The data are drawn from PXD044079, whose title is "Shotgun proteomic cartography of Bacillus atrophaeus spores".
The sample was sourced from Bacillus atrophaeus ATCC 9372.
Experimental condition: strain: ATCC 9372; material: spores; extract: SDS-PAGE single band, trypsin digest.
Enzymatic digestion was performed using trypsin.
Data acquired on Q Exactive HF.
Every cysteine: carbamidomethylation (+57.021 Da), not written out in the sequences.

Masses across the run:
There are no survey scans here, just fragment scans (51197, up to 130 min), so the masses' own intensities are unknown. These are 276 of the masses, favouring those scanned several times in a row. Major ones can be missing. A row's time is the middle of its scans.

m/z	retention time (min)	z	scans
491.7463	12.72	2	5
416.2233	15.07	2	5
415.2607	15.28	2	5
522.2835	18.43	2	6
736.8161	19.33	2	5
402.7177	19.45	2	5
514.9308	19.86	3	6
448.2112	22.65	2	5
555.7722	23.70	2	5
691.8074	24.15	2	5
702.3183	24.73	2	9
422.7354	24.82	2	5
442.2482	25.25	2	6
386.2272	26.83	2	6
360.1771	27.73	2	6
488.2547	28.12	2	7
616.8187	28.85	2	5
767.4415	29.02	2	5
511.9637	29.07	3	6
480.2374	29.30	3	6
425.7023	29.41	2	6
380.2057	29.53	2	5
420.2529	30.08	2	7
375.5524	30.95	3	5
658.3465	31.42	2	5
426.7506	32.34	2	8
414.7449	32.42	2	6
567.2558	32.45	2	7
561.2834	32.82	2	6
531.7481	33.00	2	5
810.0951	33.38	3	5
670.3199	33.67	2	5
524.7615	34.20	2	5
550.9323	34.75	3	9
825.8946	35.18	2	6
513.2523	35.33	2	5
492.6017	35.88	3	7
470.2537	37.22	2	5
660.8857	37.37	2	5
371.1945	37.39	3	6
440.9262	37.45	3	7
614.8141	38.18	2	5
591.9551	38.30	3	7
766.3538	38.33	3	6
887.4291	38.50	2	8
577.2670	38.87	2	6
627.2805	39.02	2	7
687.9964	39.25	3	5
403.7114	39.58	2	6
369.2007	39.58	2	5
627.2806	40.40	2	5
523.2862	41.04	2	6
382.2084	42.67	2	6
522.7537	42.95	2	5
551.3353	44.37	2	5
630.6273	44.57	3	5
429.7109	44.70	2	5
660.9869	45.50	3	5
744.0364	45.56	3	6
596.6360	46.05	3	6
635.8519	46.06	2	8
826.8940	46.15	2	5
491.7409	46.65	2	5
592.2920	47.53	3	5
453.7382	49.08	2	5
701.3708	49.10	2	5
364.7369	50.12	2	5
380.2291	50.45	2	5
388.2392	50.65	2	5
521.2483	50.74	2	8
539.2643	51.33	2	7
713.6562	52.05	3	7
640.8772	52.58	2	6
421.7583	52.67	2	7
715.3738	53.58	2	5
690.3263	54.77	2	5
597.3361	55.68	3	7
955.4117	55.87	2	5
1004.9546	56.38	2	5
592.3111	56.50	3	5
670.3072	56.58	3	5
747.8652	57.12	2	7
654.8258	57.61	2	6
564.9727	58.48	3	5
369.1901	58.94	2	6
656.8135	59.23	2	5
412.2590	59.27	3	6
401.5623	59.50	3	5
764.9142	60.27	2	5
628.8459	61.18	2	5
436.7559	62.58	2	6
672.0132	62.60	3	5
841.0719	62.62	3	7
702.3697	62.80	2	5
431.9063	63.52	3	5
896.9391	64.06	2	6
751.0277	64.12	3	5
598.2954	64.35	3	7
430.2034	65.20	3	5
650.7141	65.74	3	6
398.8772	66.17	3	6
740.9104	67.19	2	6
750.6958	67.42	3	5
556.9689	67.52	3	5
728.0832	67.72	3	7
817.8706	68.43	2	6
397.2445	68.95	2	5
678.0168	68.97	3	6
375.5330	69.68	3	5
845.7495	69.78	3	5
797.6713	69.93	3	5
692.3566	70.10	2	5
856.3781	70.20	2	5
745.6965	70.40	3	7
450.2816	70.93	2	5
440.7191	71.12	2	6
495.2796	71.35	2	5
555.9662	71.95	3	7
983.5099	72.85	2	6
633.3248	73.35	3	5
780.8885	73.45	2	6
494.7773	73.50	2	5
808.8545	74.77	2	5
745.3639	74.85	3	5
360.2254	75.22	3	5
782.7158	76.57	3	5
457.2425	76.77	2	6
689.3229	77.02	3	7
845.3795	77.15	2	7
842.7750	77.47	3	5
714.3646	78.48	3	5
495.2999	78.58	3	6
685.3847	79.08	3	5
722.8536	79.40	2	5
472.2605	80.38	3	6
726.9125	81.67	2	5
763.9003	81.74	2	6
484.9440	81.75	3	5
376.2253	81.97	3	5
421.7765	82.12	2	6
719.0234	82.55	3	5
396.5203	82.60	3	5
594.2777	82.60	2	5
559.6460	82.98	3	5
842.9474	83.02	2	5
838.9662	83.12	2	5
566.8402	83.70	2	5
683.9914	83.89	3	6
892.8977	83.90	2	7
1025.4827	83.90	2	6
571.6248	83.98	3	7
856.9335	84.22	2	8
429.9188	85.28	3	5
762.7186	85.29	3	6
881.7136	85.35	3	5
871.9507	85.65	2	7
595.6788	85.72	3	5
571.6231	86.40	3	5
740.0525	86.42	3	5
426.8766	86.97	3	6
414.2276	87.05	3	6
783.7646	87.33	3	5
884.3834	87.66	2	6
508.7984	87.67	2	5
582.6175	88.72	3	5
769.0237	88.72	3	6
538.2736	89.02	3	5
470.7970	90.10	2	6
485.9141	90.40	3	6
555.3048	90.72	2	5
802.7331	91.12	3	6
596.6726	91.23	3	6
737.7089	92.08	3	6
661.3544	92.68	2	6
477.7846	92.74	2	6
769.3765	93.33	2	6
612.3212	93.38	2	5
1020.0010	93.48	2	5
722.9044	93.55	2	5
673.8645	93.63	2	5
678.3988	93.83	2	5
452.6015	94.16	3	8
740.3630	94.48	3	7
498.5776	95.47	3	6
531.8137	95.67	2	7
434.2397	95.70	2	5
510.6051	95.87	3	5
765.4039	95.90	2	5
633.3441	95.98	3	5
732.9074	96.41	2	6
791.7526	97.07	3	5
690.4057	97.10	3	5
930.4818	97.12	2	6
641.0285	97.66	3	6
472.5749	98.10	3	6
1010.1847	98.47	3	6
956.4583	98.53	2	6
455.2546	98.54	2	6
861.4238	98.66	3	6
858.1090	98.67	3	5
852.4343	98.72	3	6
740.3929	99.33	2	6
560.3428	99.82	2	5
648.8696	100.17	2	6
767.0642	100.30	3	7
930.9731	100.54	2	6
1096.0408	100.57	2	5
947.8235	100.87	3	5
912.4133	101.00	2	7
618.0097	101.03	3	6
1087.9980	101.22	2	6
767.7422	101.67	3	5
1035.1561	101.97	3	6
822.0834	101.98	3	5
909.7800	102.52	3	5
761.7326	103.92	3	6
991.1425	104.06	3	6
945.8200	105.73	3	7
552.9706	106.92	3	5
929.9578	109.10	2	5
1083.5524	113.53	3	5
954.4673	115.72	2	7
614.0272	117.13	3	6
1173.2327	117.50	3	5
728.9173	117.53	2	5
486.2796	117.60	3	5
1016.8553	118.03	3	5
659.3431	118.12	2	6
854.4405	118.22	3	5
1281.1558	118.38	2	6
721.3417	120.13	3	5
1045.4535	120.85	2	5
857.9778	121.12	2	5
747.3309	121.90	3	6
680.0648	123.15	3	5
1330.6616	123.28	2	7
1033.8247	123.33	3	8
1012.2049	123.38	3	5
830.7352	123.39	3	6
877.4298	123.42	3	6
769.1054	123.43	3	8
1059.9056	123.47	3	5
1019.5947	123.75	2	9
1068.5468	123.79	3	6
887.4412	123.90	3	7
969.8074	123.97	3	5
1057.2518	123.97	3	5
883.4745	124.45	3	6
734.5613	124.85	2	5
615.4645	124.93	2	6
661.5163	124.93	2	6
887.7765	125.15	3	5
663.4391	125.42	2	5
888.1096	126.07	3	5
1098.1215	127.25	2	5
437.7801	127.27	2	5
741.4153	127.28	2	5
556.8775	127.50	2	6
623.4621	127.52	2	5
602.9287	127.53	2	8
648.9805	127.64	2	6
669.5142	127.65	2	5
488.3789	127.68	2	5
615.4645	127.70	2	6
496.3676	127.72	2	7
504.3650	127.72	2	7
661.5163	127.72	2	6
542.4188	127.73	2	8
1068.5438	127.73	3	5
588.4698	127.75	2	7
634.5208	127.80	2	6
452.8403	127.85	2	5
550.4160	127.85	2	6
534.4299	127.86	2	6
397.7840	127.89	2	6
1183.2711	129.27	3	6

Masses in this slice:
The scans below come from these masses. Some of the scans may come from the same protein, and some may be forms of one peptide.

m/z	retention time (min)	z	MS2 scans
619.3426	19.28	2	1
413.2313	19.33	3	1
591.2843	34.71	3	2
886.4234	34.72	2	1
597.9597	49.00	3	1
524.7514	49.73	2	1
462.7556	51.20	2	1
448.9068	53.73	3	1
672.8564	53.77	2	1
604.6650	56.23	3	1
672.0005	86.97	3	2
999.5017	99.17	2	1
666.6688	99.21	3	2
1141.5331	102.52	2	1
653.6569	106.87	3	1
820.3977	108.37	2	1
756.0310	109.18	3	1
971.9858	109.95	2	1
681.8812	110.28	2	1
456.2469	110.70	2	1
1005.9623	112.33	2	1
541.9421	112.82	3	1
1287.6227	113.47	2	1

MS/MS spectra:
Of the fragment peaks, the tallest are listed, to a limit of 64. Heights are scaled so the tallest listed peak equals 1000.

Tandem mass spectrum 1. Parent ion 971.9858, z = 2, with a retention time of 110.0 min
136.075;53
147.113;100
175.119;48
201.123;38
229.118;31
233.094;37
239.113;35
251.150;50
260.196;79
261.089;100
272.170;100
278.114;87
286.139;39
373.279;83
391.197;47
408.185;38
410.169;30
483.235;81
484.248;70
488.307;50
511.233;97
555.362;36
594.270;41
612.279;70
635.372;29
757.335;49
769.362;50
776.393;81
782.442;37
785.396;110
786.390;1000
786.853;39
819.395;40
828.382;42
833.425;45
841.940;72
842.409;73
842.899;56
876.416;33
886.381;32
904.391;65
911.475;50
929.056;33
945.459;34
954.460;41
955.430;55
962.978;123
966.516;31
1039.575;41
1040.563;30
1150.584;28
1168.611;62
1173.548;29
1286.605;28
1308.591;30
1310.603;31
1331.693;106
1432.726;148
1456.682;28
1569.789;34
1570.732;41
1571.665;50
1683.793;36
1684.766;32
Best candidate: MELHTYEKEFFDLLK
Assignment confidence: 0.99
Identified fragments: 136.075 = Imm-Y, 147.113 = y1+, 201.123 = int DL-CO, 229.118 = int DL, 233.094 = a2+, 239.113 = int HT, 251.150 = int LH, 260.196 = y2+, 261.089 = b2+, 373.279 = y3+, 410.169 = int FFD, 483.235 = a4+, 488.307 = y4+, 511.233 = b4+, 594.270 = b5-H2O+, 612.279 = b5+, 635.372 = y5+, 757.335 = b6-H2O+, 776.393 = y12-H2O++, 782.442 = y6+, 785.396 = y12++, 833.425 = y13-NH3++, 841.940 = y13++, 886.381 = b7-H2O+, 904.391 = b7+, 911.475 = y7+, 962.978 = precursor-H2O++, 1039.575 = y8+, 1168.611 = y9+, 1308.591 = b10+, 1331.693 = y10+, 1432.726 = y11+, 1569.789 = y12+, 1683.793 = b13+

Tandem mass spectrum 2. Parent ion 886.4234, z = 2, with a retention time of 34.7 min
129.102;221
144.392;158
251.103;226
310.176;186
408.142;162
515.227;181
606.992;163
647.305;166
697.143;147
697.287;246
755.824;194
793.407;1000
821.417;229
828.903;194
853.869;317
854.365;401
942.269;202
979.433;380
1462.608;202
Best candidate: DYEENSKIPEKEYK
Assignment confidence: 0.90
Identified fragments: 129.102 = y1-H2O+, 251.103 = a2+, 310.176 = y2+, 408.142 = b3+, 647.305 = int PEKEY, 793.407 = y6+, 828.903 = y13++, 979.433 = b8+

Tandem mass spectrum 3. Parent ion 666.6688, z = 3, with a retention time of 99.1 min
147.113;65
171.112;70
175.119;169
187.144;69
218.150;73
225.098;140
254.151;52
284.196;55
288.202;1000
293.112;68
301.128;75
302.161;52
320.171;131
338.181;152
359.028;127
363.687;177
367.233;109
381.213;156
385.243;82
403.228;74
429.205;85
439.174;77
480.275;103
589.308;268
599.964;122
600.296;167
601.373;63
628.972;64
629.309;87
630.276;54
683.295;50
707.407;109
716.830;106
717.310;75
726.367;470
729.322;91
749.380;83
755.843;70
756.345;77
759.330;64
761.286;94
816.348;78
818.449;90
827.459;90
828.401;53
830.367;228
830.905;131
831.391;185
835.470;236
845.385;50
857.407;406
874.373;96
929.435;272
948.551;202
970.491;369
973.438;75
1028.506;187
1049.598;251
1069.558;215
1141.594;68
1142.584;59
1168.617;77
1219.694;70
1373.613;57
Best candidate: ISHYEEAVVLMHWDLR
Assignment confidence: 0.99
Identified fragments: 171.112 = int AV, 175.119 = y1+, 225.098 = int SH, 288.202 = y2+, 293.112 = int YE, 301.128 = int HY, 320.171 = b3-H2O+, 338.181 = b3+, 363.687 = y5++, 403.228 = y3+, 429.205 = y6++, 439.174 = int HWD, 589.308 = y4+, 599.964 = y14+++, 600.296 = y14+++ isotope, 628.972 = y15+++, 629.309 = y15+++ isotope, 726.367 = y5+, 749.380 = y12++, 759.330 = b6+, 830.367 = b7+, 830.905 = y13++, 857.407 = y6+, 929.435 = b8+, 970.491 = y7+, 1028.506 = b9+, 1069.558 = y8+, 1141.594 = b10+, 1168.617 = y9+

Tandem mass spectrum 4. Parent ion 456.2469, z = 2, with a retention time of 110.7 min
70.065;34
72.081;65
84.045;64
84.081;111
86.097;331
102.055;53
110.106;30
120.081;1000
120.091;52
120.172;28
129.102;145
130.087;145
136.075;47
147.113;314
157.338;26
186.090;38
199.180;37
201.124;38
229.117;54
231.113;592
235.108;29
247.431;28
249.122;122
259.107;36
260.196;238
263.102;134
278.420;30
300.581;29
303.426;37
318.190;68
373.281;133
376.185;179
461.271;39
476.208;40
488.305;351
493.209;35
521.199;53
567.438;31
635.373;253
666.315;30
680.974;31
Against scan 1, this peptide measures about 1031.48 Da lighter. Shared peaks include that scan's y1+, y2+, y3+, y4+ and y5+.
Best candidate: EFFDLLK
Assignment confidence: 0.99
Identified fragments: 84.045 = Imm-E-H2O, 84.081 = Imm-K-NH3, 86.097 = Imm-L/I, 102.055 = a1+, 120.081 = Imm-F, 129.102 = y1-H2O+, 130.087 = y1-NH3+, 147.113 = y1+, 201.124 = int DL-CO, 229.117 = int DL, 235.108 = int FD-CO, 249.122 = a2+, 259.107 = b2-H2O+, 260.196 = y2+, 263.102 = int FD, 318.190 = y5++, 373.281 = y3+, 376.185 = int FDL, 488.305 = y4+, 521.199 = b4-H2O+, 635.373 = y5+

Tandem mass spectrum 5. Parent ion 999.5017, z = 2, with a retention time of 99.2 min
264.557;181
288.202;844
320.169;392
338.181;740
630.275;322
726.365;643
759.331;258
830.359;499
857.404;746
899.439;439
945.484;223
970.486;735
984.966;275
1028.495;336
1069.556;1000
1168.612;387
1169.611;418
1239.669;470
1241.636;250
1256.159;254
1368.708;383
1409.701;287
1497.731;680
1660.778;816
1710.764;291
Same neutral mass as scan 3, in a different charge state and at about the same time. Recurring here: that scan's b7+, b9+, y2+, y5+, y6+, y7+, y8+ and y9+.
Best candidate: ISHYEEAVVLMHWDLR
Assignment confidence: 0.99
Identified fragments: 288.202 = y2+, 320.169 = b3-H2O+, 338.181 = b3+, 726.365 = y5+, 759.331 = b6+, 830.359 = b7+, 857.404 = y6+, 899.439 = y14++, 970.486 = y7+, 1028.495 = b9+, 1069.556 = y8+, 1168.612 = y9+, 1169.611 = y9+ isotope, 1239.669 = y10+, 1368.708 = y11+, 1409.701 = b12+, 1497.731 = y12+, 1710.764 = b14+

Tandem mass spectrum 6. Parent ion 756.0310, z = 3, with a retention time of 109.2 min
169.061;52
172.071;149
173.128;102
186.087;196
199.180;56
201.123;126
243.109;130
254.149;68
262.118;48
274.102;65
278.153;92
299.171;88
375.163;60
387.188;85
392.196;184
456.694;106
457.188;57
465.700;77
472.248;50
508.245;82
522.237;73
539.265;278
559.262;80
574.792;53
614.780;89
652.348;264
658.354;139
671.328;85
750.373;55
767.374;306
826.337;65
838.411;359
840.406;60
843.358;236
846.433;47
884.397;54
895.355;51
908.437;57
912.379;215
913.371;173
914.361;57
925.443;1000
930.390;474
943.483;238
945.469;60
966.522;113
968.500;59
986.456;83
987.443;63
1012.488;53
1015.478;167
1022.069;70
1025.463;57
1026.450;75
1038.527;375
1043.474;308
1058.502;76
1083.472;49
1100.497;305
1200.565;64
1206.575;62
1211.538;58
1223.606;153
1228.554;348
Best candidate: NGAEDRAESIGQLSADIFNMK
Assignment confidence: 0.99
Identified fragments: 172.071 = b2+, 173.128 = int SI-CO, 186.087 = int GQ, 201.123 = int SI, 243.109 = b3+, 262.118 = int FN, 274.102 = int SAD, 278.153 = y2+, 299.171 = int IGQ, 387.188 = int ESIG, 392.196 = y3+, 456.694 = b9-H2O++, 457.188 = b9-NH3++, 465.700 = b9++, 522.237 = b10++, 539.265 = y4+, 574.792 = y10-H2O++, 614.780 = b12++, 652.348 = y5+, 671.328 = b13++, 767.374 = y6+, 826.337 = b8-NH3+, 838.411 = y7+, 843.358 = b8+, 912.379 = b9-H2O+, 913.371 = b9-NH3+, 925.443 = y8+, 930.390 = b9+, 986.456 = b19-NH3++, 1012.488 = y18++, 1015.478 = a10+, 1025.463 = b10-H2O+, 1026.450 = b10-NH3+, 1038.527 = y9+, 1043.474 = b10+, 1083.472 = b11-NH3+, 1100.497 = b11+, 1200.565 = a12+, 1206.575 = y11-NH3+, 1223.606 = y11+, 1228.554 = b12+

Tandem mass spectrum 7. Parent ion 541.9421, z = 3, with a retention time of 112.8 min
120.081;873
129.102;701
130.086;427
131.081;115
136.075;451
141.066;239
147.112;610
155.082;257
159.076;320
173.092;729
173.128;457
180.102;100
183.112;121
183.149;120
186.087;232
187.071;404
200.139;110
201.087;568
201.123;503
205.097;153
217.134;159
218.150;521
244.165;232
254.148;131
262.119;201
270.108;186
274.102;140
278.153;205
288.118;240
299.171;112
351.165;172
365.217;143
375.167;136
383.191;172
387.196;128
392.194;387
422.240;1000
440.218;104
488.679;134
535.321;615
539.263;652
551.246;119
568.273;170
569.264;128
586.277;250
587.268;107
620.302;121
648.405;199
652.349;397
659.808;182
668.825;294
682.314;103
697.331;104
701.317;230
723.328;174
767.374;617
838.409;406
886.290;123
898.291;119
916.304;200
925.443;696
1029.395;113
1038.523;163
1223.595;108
Relative to scan 6, the neutral mass is about 642.27 Da lighter. Shared peaks include that scan's y3+, y4+, y5+, y6+, y7+, y8+, y9+ and y11+. Moved by the same mass: scan 6's b8+ to 201.087 (b2+ here), b9+ to 288.118 (b3+ here), b12+ to 586.277 (b6+ here).
Best candidate: AESIGQLSADIFNMK
Assignment confidence: 0.99
Identified fragments: 120.081 = Imm-F, 129.102 = y1-H2O+, 130.086 = y1-NH3+, 131.081 = int SA-CO, 141.066 = int SA-H2O, 147.112 = y1+, 159.076 = int SA, 173.092 = a2+, 173.128 = int SI-CO, 183.112 = int SI-H2O, 186.087 = int GQ, 187.071 = int AD, 201.087 = b2+, 201.123 = int SI, 262.119 = int FN, 270.108 = b3-H2O+, 274.102 = int SAD, 278.153 = y2+, 288.118 = b3+, 299.171 = int IGQ, 375.167 = y3-NH3+, 383.191 = b4-H2O+, 392.194 = y3+, 440.218 = b5-H2O+, 539.263 = y4+, 568.273 = b6-H2O+, 586.277 = b6+, 652.349 = y5+, 767.374 = y6+, 838.409 = y7+, 925.443 = y8+, 1038.523 = y9+, 1223.595 = y11+

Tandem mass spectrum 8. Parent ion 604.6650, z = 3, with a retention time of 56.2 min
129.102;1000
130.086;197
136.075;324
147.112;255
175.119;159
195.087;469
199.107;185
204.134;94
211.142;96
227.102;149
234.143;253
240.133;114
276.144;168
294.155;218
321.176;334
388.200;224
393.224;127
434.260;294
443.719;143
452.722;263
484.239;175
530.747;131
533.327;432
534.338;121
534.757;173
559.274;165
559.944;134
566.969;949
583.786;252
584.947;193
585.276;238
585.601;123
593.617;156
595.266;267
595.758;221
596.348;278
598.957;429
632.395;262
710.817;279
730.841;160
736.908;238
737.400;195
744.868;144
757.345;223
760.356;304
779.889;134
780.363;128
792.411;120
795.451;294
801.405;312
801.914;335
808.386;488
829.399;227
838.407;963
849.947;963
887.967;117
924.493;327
Best candidate: IPEKEYKEYVVLSSK
Assignment confidence: 0.99
Identified fragments: 129.102 = y1-H2O+, 130.086 = y1-NH3+, 136.075 = Imm-Y, 147.112 = y1+, 211.142 = b2+, 234.143 = y2+, 321.176 = y3+, 434.260 = y4+, 484.239 = int PEKE, 533.327 = y5+, 566.969 = y14+++, 632.395 = y6+, 736.908 = y12++, 737.400 = b12-H2O++, 792.411 = y13-H2O++, 795.451 = y7+, 849.947 = y14++, 924.493 = y8+

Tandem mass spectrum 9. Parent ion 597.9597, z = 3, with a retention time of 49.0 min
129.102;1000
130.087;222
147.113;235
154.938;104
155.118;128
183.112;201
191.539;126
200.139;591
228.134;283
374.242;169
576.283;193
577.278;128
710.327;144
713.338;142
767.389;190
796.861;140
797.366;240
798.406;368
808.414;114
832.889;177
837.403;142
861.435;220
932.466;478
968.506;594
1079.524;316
Best candidate: KASMGTHFSELNDNLK
Assignment confidence: 0.90
Identified fragments: 129.102 = y1-H2O+, 130.087 = y1-NH3+, 147.113 = y1+, 183.112 = b2-NH3+, 200.139 = b2+, 228.134 = int LN, 374.242 = y3+, 576.283 = b6+, 713.338 = b7+, 796.861 = y14++, 797.366 = y14++ isotope, 932.466 = y8+, 1079.524 = y9+

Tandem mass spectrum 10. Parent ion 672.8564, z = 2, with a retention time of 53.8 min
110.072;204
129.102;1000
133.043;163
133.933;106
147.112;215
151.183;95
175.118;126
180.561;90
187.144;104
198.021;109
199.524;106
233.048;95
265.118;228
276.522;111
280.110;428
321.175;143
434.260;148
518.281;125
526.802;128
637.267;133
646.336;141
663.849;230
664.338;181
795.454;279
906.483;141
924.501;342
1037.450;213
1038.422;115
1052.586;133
Compared with scan 8, this peptide measures about 467.27 Da lighter. The peaks in common include that scan's y1+, y3+, y4+, y7+ and y8+.
Best candidate: EYKEYVVLSSK
Assignment confidence: 0.99
Identified fragments: 129.102 = y1-H2O+, 147.112 = y1+, 265.118 = a2+, 321.175 = y3+, 434.260 = y4+, 526.802 = y9++, 663.849 = precursor-H2O++, 664.338 = precursor-NH3++, 795.454 = y7+, 906.483 = y8-H2O+, 924.501 = y8+, 1052.586 = y9+

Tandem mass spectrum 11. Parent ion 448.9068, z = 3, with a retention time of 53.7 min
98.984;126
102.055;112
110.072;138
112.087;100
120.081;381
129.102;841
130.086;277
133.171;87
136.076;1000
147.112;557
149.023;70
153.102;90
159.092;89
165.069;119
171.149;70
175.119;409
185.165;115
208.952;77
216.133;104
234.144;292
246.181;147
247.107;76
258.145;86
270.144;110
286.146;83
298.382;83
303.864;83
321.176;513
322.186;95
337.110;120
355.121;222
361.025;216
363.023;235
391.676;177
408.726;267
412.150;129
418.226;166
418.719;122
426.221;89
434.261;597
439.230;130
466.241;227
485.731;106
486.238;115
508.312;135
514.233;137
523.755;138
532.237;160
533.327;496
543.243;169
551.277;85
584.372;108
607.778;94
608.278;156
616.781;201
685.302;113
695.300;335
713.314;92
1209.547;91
Same neutral mass as scan 10, in a different charge state and at about the same time. Recurring here: that scan's y1+, y3+ and y4+.
Best candidate: EYKEYVVLSSK
Assignment confidence: 0.99
Identified fragments: 102.055 = a1+, 129.102 = y1-H2O+, 130.086 = y1-NH3+, 136.076 = Imm-Y, 147.112 = y1+, 216.133 = y2-H2O+, 234.144 = y2+, 321.176 = y3+, 434.261 = y4+, 532.237 = b4-H2O+, 533.327 = y5+, 695.300 = b5-H2O+, 713.314 = b5+

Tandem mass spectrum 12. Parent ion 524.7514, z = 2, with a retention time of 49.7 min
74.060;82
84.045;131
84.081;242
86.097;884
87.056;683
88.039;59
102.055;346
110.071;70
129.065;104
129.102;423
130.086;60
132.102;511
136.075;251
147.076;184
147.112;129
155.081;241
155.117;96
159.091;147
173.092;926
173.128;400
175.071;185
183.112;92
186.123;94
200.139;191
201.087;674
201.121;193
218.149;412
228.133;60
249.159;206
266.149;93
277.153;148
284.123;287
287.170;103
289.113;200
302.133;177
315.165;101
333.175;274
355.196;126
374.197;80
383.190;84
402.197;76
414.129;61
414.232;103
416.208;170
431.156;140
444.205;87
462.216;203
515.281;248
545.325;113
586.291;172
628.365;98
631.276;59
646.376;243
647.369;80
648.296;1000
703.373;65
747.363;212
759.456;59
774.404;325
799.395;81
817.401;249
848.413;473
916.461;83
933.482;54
Best candidate: AETVWEDAK
Assignment confidence: 0.99
Identified fragments: 74.060 = Imm-T, 84.045 = Imm-E-H2O, 84.081 = Imm-K-NH3, 88.039 = Imm-D, 102.055 = Imm-E, 129.102 = y1-H2O+, 130.086 = y1-NH3+, 147.112 = y1+, 159.091 = Imm-W, 173.092 = a2+, 200.139 = y2-H2O+, 201.087 = b2+, 201.121 = y2-NH3+, 218.149 = y2+, 284.123 = b3-H2O+, 302.133 = b3+, 315.165 = y3-H2O+, 333.175 = y3+, 383.190 = b4-H2O+, 431.156 = int WED, 444.205 = y4-H2O+, 462.216 = y4+, 648.296 = y5+, 747.363 = y6+, 848.413 = y7+

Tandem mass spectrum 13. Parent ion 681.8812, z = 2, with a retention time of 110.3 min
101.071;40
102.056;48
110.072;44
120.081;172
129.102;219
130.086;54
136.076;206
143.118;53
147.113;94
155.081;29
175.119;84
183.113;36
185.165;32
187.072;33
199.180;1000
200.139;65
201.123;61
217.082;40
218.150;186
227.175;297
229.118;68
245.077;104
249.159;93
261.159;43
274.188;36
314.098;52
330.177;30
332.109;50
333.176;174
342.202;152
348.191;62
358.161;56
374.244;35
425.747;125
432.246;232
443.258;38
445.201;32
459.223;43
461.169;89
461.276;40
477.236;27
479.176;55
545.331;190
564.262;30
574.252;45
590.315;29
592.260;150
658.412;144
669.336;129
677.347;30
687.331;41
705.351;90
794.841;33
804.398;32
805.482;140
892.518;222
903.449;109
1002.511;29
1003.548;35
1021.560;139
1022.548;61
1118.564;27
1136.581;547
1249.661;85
Best candidate: LLDESFLIVDAK
Assignment confidence: 0.99
Identified fragments: 102.056 = Imm-E, 120.081 = Imm-F, 129.102 = y1-H2O+, 130.086 = y1-NH3+, 147.113 = y1+, 187.072 = int DA, 199.180 = a2+, 200.139 = y2-H2O+, 201.123 = y2-NH3+, 217.082 = int ES, 218.150 = y2+, 227.175 = b2+, 229.118 = int LD, 245.077 = int DE, 261.159 = int FL, 314.098 = int DES-H2O, 332.109 = int DES, 333.176 = y3+, 342.202 = b3+, 348.191 = int SFL, 358.161 = int LDE, 374.244 = int FLI, 432.246 = y4+, 461.276 = int SFLI, 477.236 = int ESFL, 479.176 = int DESF, 545.331 = y5+, 658.412 = y6+, 677.347 = a6+, 687.331 = b6-H2O+, 705.351 = b6+, 805.482 = y7+, 892.518 = y8+, 1003.548 = y9-H2O+, 1021.560 = y9+, 1118.564 = y10-H2O+, 1136.581 = y10+, 1249.661 = y11+

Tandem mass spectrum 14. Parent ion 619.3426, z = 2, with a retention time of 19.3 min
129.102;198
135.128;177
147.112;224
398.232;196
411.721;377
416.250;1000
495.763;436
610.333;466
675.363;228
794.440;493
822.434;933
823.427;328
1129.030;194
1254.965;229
Best candidate: VRPQGHFPATK
Assignment confidence: 0.90
Identified fragments: 129.102 = y1-H2O+, 147.112 = y1+, 411.721 = b7++, 416.250 = y4+, 495.763 = b9++, 610.333 = precursor-H2O++, 675.363 = b6+, 794.440 = a7+, 822.434 = b7+

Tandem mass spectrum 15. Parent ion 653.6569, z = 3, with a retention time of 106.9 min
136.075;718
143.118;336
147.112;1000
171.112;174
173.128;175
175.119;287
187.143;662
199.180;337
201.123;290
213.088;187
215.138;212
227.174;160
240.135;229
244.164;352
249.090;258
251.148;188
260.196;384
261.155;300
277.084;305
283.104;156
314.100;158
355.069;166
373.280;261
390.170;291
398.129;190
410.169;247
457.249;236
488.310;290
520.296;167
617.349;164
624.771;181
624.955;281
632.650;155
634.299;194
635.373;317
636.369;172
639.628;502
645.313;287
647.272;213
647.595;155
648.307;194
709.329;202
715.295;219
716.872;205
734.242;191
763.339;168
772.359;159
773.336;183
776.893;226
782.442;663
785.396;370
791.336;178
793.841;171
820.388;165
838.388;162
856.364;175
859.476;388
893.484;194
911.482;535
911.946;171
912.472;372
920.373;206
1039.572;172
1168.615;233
Relative to scan 1, this peptide measures about 15.99 Da heavier. Recurring here: scan 1's y3+, y4+, y5+, y6+, y7+, y8+, y9+ and y12++. Shifted by that mass: scan 1's b2+ to 277.084, b7+ to 920.373.
Best candidate: M(+15.99)ELHTYEKEFFDLLK
Assignment confidence: 0.99
Identified fragments: 136.075 = Imm-Y, 147.112 = y1+, 187.143 = y3++, 199.180 = int LL-CO, 213.088 = b2-CH4SO+, 227.174 = int LL, 249.090 = a2+, 251.148 = int LH, 260.196 = y2+, 277.084 = b2+, 373.280 = y3+, 390.170 = b3+, 410.169 = int FFD, 488.310 = y4+, 520.296 = y8++, 635.373 = y5+, 716.872 = y11++, 763.339 = a6+, 773.336 = b6-H2O+, 776.893 = y12-NH3++, 782.442 = y6+, 785.396 = y12++, 791.336 = b6+, 793.841 = b12++, 893.484 = y7-H2O+, 911.482 = y7+, 920.373 = b7+, 1039.572 = y8+, 1168.615 = y9+

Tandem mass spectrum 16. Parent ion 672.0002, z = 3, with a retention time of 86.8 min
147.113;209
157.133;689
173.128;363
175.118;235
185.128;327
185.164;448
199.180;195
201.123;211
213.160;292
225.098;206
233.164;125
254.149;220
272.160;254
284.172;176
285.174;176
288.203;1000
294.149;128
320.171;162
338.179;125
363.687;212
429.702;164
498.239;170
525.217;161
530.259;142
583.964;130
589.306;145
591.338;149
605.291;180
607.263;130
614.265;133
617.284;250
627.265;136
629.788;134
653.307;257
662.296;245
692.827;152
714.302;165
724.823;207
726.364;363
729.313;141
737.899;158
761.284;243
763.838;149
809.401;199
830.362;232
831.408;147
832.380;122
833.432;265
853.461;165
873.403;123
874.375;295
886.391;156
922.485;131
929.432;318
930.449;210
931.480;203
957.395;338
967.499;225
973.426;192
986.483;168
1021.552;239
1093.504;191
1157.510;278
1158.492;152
Against scan 5, the neutral mass is about 15.99 Da heavier. The peaks in common include scan 5's b3+, b7+, y2+ and y5+. Moved by the same mass: that scan's y6+ to 873.403, y7+ to 986.483.
Best candidate: ISHYEEAVVLM(+15.99)HWDLR
Assignment confidence: 0.99
Identified fragments: 173.128 = a2+, 175.118 = y1+, 201.123 = b2+, 288.203 = y2+, 320.171 = b3-H2O+, 338.179 = b3+, 363.687 = y5++, 589.306 = y4+, 605.291 = y14+++, 726.364 = y5+, 809.401 = y6-CH4SO+, 830.362 = b7+, 873.403 = y6+, 922.485 = y7-CH4SO+, 929.432 = b8+, 986.483 = y7+, 1021.552 = y8-CH4SO+

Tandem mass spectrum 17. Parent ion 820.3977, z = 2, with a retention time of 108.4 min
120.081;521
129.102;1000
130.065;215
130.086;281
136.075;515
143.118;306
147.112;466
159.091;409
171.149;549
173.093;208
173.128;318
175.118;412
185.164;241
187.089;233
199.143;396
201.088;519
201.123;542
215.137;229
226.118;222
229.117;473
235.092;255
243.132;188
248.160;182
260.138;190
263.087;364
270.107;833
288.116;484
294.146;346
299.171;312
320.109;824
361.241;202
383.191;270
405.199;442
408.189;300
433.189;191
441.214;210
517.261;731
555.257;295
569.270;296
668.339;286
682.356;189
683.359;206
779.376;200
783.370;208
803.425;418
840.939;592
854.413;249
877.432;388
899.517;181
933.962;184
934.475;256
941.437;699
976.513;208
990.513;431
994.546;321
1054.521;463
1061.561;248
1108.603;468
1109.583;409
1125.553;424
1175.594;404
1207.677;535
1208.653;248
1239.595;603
Compared with scan 7, the neutral mass is about 15.98 Da heavier. Recurring here: that scan's b2+, b3+ and y1+. Shifted by that mass: scan 7's y5+ to 668.339, y8+ to 941.437, y9+ to 1054.521, y11+ to 1239.595.
Best candidate: AESIGQLSADIFNM(+15.99)K
Assignment confidence: 0.90
Identified fragments: 120.081 = Imm-F, 129.102 = y1-H2O+, 130.086 = y1-NH3+, 147.112 = y1+, 173.093 = a2+, 201.088 = b2+, 270.107 = b3-H2O+, 288.116 = b3+, 294.146 = y2+, 299.171 = int IGQ, 383.191 = b4-H2O+, 408.189 = y3+, 555.257 = y4+, 668.339 = y5+, 783.370 = y6+, 854.413 = y7+, 877.432 = y8-CH4SO+, 941.437 = y8+, 1054.521 = y9+, 1175.594 = y11-CH4SO+, 1239.595 = y11+

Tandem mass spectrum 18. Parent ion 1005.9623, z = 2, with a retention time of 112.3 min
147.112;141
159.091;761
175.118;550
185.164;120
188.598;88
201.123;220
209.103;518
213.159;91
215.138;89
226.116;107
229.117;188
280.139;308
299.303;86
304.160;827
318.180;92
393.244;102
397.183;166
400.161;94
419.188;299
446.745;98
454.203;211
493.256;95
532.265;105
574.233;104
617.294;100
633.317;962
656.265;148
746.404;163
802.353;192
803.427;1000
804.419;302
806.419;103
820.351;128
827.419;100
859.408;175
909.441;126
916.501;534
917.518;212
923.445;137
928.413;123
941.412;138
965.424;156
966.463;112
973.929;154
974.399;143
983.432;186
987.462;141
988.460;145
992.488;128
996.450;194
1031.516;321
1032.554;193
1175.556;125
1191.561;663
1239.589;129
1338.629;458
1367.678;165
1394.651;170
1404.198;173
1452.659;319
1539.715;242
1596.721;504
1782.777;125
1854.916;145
Best candidate: EVWGSNFCDIGITIDER
Assignment confidence: 0.99
Identified fragments: 159.091 = Imm-W, 175.118 = y1+, 201.123 = a2+, 215.138 = int IT, 229.117 = b2+, 304.160 = y2+, 397.183 = b3-H2O+, 419.188 = y3+, 454.203 = b4-H2O+, 532.265 = y4+, 633.317 = y5+, 656.265 = b6-NH3+, 746.404 = y6+, 802.353 = b7-H2O+, 803.427 = y7+, 820.351 = b7+, 916.501 = y8+, 1031.516 = y9+, 1191.561 = y10+, 1338.629 = y11+, 1452.659 = y12+, 1539.715 = y13+, 1596.721 = y14+, 1782.777 = y15+

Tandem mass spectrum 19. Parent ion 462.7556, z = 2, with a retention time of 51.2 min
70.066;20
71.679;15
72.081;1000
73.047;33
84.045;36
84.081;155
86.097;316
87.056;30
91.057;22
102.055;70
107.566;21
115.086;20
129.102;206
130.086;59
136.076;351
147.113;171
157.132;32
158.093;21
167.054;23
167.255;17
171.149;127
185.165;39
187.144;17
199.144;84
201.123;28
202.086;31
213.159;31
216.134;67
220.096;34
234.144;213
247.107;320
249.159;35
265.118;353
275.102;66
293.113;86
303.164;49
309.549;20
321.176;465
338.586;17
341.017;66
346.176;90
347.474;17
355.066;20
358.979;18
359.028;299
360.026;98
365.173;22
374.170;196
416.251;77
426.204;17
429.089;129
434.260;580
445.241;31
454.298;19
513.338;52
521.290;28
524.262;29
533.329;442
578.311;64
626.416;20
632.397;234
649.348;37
Relative to scan 10, this peptide measures about 420.20 Da lighter. The peaks in common include scan 10's y1+, y3+ and y4+. Moved by the same mass: scan 10's y9+ to 632.397 (y6+ here).
Best candidate: EYVVLSSK
Assignment confidence: 0.99
Identified fragments: 72.081 = Imm-V, 84.045 = Imm-E-H2O, 84.081 = Imm-K-NH3, 86.097 = Imm-L/I, 102.055 = a1+, 129.102 = y1-H2O+, 130.086 = y1-NH3+, 136.076 = Imm-Y, 147.113 = y1+, 171.149 = int VV-CO, 185.165 = int VL-CO, 199.144 = int VV, 201.123 = int LS, 213.159 = int VL, 216.134 = y2-H2O+, 234.144 = y2+, 265.118 = a2+, 275.102 = b2-H2O+, 293.113 = b2+, 303.164 = y3-H2O+, 321.176 = y3+, 374.170 = b3-H2O+, 416.251 = y4-H2O+, 434.260 = y4+, 533.329 = y5+, 632.397 = y6+
Further peaks fit a co-eluting peptide: SKIIAINAGSSSLK, 3+, precursor 463.61. Ions: 513.338 = b5+, 521.290 = y5+, 578.311 = y6+, 649.348 = y7+

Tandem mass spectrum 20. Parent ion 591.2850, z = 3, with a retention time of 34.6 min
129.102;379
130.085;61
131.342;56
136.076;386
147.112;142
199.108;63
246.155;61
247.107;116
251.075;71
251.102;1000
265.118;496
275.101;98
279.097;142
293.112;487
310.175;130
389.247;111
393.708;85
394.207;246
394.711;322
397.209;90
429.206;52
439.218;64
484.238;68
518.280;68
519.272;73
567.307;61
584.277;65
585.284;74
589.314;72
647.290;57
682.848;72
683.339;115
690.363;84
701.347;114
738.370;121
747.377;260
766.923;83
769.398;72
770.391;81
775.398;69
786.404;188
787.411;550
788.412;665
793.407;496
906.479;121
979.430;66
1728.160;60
Same neutral mass as scan 2, in a different charge state and at about the same time. Recurring here: that scan's b8+, y2+ and y6+.
Best candidate: DYEENSKIPEKEYK
Assignment confidence: 0.99
Identified fragments: 129.102 = y1-H2O+, 130.085 = y1-NH3+, 136.076 = Imm-Y, 147.112 = y1+, 251.102 = a2+, 279.097 = b2+, 310.175 = y2+, 397.209 = y6++, 439.218 = y3+, 484.238 = int PEKE, 567.307 = y4+, 585.284 = precursor-H2O+++, 682.848 = y11++, 738.370 = y12-H2O++, 747.377 = y12++, 775.398 = y6-H2O+, 793.407 = y6+, 906.479 = y7+, 979.430 = b8+

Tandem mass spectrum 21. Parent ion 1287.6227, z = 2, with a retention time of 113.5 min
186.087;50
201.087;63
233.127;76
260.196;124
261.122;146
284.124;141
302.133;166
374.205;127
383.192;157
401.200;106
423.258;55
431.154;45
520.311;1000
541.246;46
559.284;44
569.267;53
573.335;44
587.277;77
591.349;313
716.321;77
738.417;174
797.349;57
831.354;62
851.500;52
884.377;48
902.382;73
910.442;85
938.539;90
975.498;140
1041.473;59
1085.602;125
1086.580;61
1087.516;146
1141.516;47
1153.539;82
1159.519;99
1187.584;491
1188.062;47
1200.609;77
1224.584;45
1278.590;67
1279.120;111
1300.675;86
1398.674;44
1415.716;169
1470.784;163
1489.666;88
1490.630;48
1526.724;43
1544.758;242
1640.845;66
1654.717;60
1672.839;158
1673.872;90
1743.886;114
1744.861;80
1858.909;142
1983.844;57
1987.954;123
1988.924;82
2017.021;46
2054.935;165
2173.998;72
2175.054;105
Compared with scan 12, the neutral mass is about 1525.74 Da heavier. Recurring here: scan 12's b2+ and b3+. Shifted by that mass: that scan's y1+ to 1672.839 (y14+ here), y2+ to 1743.886 (y15+ here), y3+ to 1858.909 (y16+ here), y4+ to 1987.954 (y17+ here).
Best candidate: AETVWEDAKEQSDFSLFAPYLK
Assignment confidence: 0.99
Identified fragments: 201.087 = b2+, 233.127 = int PY-CO, 260.196 = y2+, 261.122 = int PY, 284.124 = b3-H2O+, 302.133 = b3+, 374.205 = int PYL, 383.192 = b4-H2O+, 401.200 = b4+, 423.258 = y3+, 431.154 = int WED, 520.311 = y4+, 559.284 = a5+, 569.267 = b5-H2O+, 587.277 = b5+, 591.349 = y5+, 716.321 = b6+, 738.417 = y6+, 831.354 = b7+, 851.500 = y7+, 884.377 = b8-H2O+, 902.382 = b8+, 938.539 = y8+, 1085.602 = y9+, 1087.516 = y18++, 1141.516 = b10-H2O+, 1159.519 = b10+, 1187.584 = y20++, 1200.609 = y10+, 1279.120 = precursor-NH3++, 1398.674 = y12-NH3+, 1415.716 = y12+, 1489.666 = b13+, 1526.724 = y13-H2O+, 1544.758 = y13+, 1672.839 = y14+, 1743.886 = y15+, 1858.909 = y16+, 1987.954 = y17+, 2054.935 = b18+

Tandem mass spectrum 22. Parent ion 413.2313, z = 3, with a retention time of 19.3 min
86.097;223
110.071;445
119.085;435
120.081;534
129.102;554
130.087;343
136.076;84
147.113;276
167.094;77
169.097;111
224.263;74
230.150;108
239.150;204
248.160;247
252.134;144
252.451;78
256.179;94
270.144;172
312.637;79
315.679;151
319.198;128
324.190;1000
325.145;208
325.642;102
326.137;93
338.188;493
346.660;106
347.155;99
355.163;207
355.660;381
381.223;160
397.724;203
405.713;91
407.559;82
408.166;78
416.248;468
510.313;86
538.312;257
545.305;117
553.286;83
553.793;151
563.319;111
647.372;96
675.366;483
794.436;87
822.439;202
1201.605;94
The same neutral mass as scan 14, at another charge and at about the same time. Recurring here: scan 14's b6+, b7+, y1+ and y4+.
Best candidate: VRPQGHFPATK
Assignment confidence: 0.99
Identified fragments: 110.071 = Imm-H, 120.081 = b2-NH3++, 129.102 = y1-H2O+, 130.087 = y1-NH3+, 147.113 = y1+, 169.097 = int PA, 230.150 = y2-H2O+, 239.150 = b2-NH3+, 248.160 = y2+, 252.134 = int PAT-H2O, 256.179 = b2+, 270.144 = int PAT, 319.198 = y3+, 338.188 = b6++, 407.559 = precursor-NH3+++, 416.248 = y4+, 510.313 = a5+, 538.312 = b5+, 545.305 = y5-H2O+, 563.319 = y5+, 647.372 = a6+, 675.366 = b6+, 822.439 = b7+

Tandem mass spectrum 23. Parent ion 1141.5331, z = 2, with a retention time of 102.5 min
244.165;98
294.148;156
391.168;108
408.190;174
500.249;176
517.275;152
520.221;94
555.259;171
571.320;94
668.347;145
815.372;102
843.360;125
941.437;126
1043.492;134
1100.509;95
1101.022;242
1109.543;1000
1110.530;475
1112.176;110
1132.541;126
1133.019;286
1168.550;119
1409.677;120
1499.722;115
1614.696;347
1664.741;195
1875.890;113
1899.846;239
Against scan 6, the neutral mass is about 15.98 Da heavier. Recurring here: that scan's b8+, b10+ and b11+. Moved by the same mass: scan 6's y4+ to 555.259, y8+ to 941.437.
Best candidate: NGAEDRAESIGQLSADIFNM(+15.99)K
Assignment confidence: 0.90
Identified fragments: 294.148 = y2+, 391.168 = y3-NH3+, 408.190 = y3+, 555.259 = y4+, 668.347 = y5+, 843.360 = b8+, 941.437 = y8+, 1043.492 = b10+, 1100.509 = b11+, 1109.543 = precursor-CH4SO++, 1132.541 = precursor-H2O++, 1133.019 = precursor-NH3++, 1499.722 = b15+

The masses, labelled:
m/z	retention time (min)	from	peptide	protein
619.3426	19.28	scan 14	VRPQGHFPATK	argC
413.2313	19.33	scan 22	VRPQGHFPATK	argC
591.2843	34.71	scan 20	DYEENSKIPEKEYK	Metal-dependent carboxypeptidase (A0ABN3ZD92)
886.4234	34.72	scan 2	DYEENSKIPEKEYK	Metal-dependent carboxypeptidase (A0ABN3ZD92)
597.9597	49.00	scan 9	KASMGTHFSELNDNLK	argC
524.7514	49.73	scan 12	AETVWEDAK	Metal-dependent carboxypeptidase (A0ABN3ZD92)
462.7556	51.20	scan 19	EYVVLSSK	Metal-dependent carboxypeptidase (A0ABN3ZD92)
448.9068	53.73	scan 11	EYKEYVVLSSK	Metal-dependent carboxypeptidase (A0ABN3ZD92)
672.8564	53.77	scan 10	EYKEYVVLSSK	Metal-dependent carboxypeptidase (A0ABN3ZD92)
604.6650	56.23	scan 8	IPEKEYKEYVVLSSK	Metal-dependent carboxypeptidase (A0ABN3ZD92)
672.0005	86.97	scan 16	ISHYEEAVVLM(+15.99)HWDLR	Metal-dependent carboxypeptidase (A0ABN3ZD92)
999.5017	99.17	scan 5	ISHYEEAVVLMHWDLR	Metal-dependent carboxypeptidase (A0ABN3ZD92)
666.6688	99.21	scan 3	ISHYEEAVVLMHWDLR	Metal-dependent carboxypeptidase (A0ABN3ZD92)
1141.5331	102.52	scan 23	NGAEDRAESIGQLSADIFNM(+15.99)K	Metal-dependent carboxypeptidase (A0ABN3ZD92)
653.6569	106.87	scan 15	M(+15.99)ELHTYEKEFFDLLK	Metal-dependent carboxypeptidase (A0ABN3ZD92)
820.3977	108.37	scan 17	AESIGQLSADIFNM(+15.99)K	Metal-dependent carboxypeptidase (A0ABN3ZD92)
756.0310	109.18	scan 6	NGAEDRAESIGQLSADIFNMK	Metal-dependent carboxypeptidase (A0ABN3ZD92)
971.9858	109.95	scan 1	MELHTYEKEFFDLLK	Metal-dependent carboxypeptidase (A0ABN3ZD92)
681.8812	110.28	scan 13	LLDESFLIVDAK	argC
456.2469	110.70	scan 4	EFFDLLK	Metal-dependent carboxypeptidase (A0ABN3ZD92)
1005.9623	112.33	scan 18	EVWGSNFCDIGITIDER	argC
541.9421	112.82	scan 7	AESIGQLSADIFNMK	Metal-dependent carboxypeptidase (A0ABN3ZD92)
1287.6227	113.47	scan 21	AETVWEDAKEQSDFSLFAPYLK	Metal-dependent carboxypeptidase (A0ABN3ZD92)

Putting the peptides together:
- Scans 1, 2, 3, 4, 5, 6, 7, 8, 10, 11, 12, 15, 16, 17, 19, 20, 21 and 23: 11 peptides of Metal-dependent carboxypeptidase (BATR1942_08895, A0ABN3ZD92). These scans cover residues 1-15, 17-32, 38-58 and 91-134 of its 501 residues.
- Scans 9, 13, 14, 18 and 22: 4 peptides of N-acetyl-gamma-glutamyl-phosphate reductase (argC, A0ABM5LV04). These scans cover residues 166-177, 186-201 and 274-301 of its 345 residues.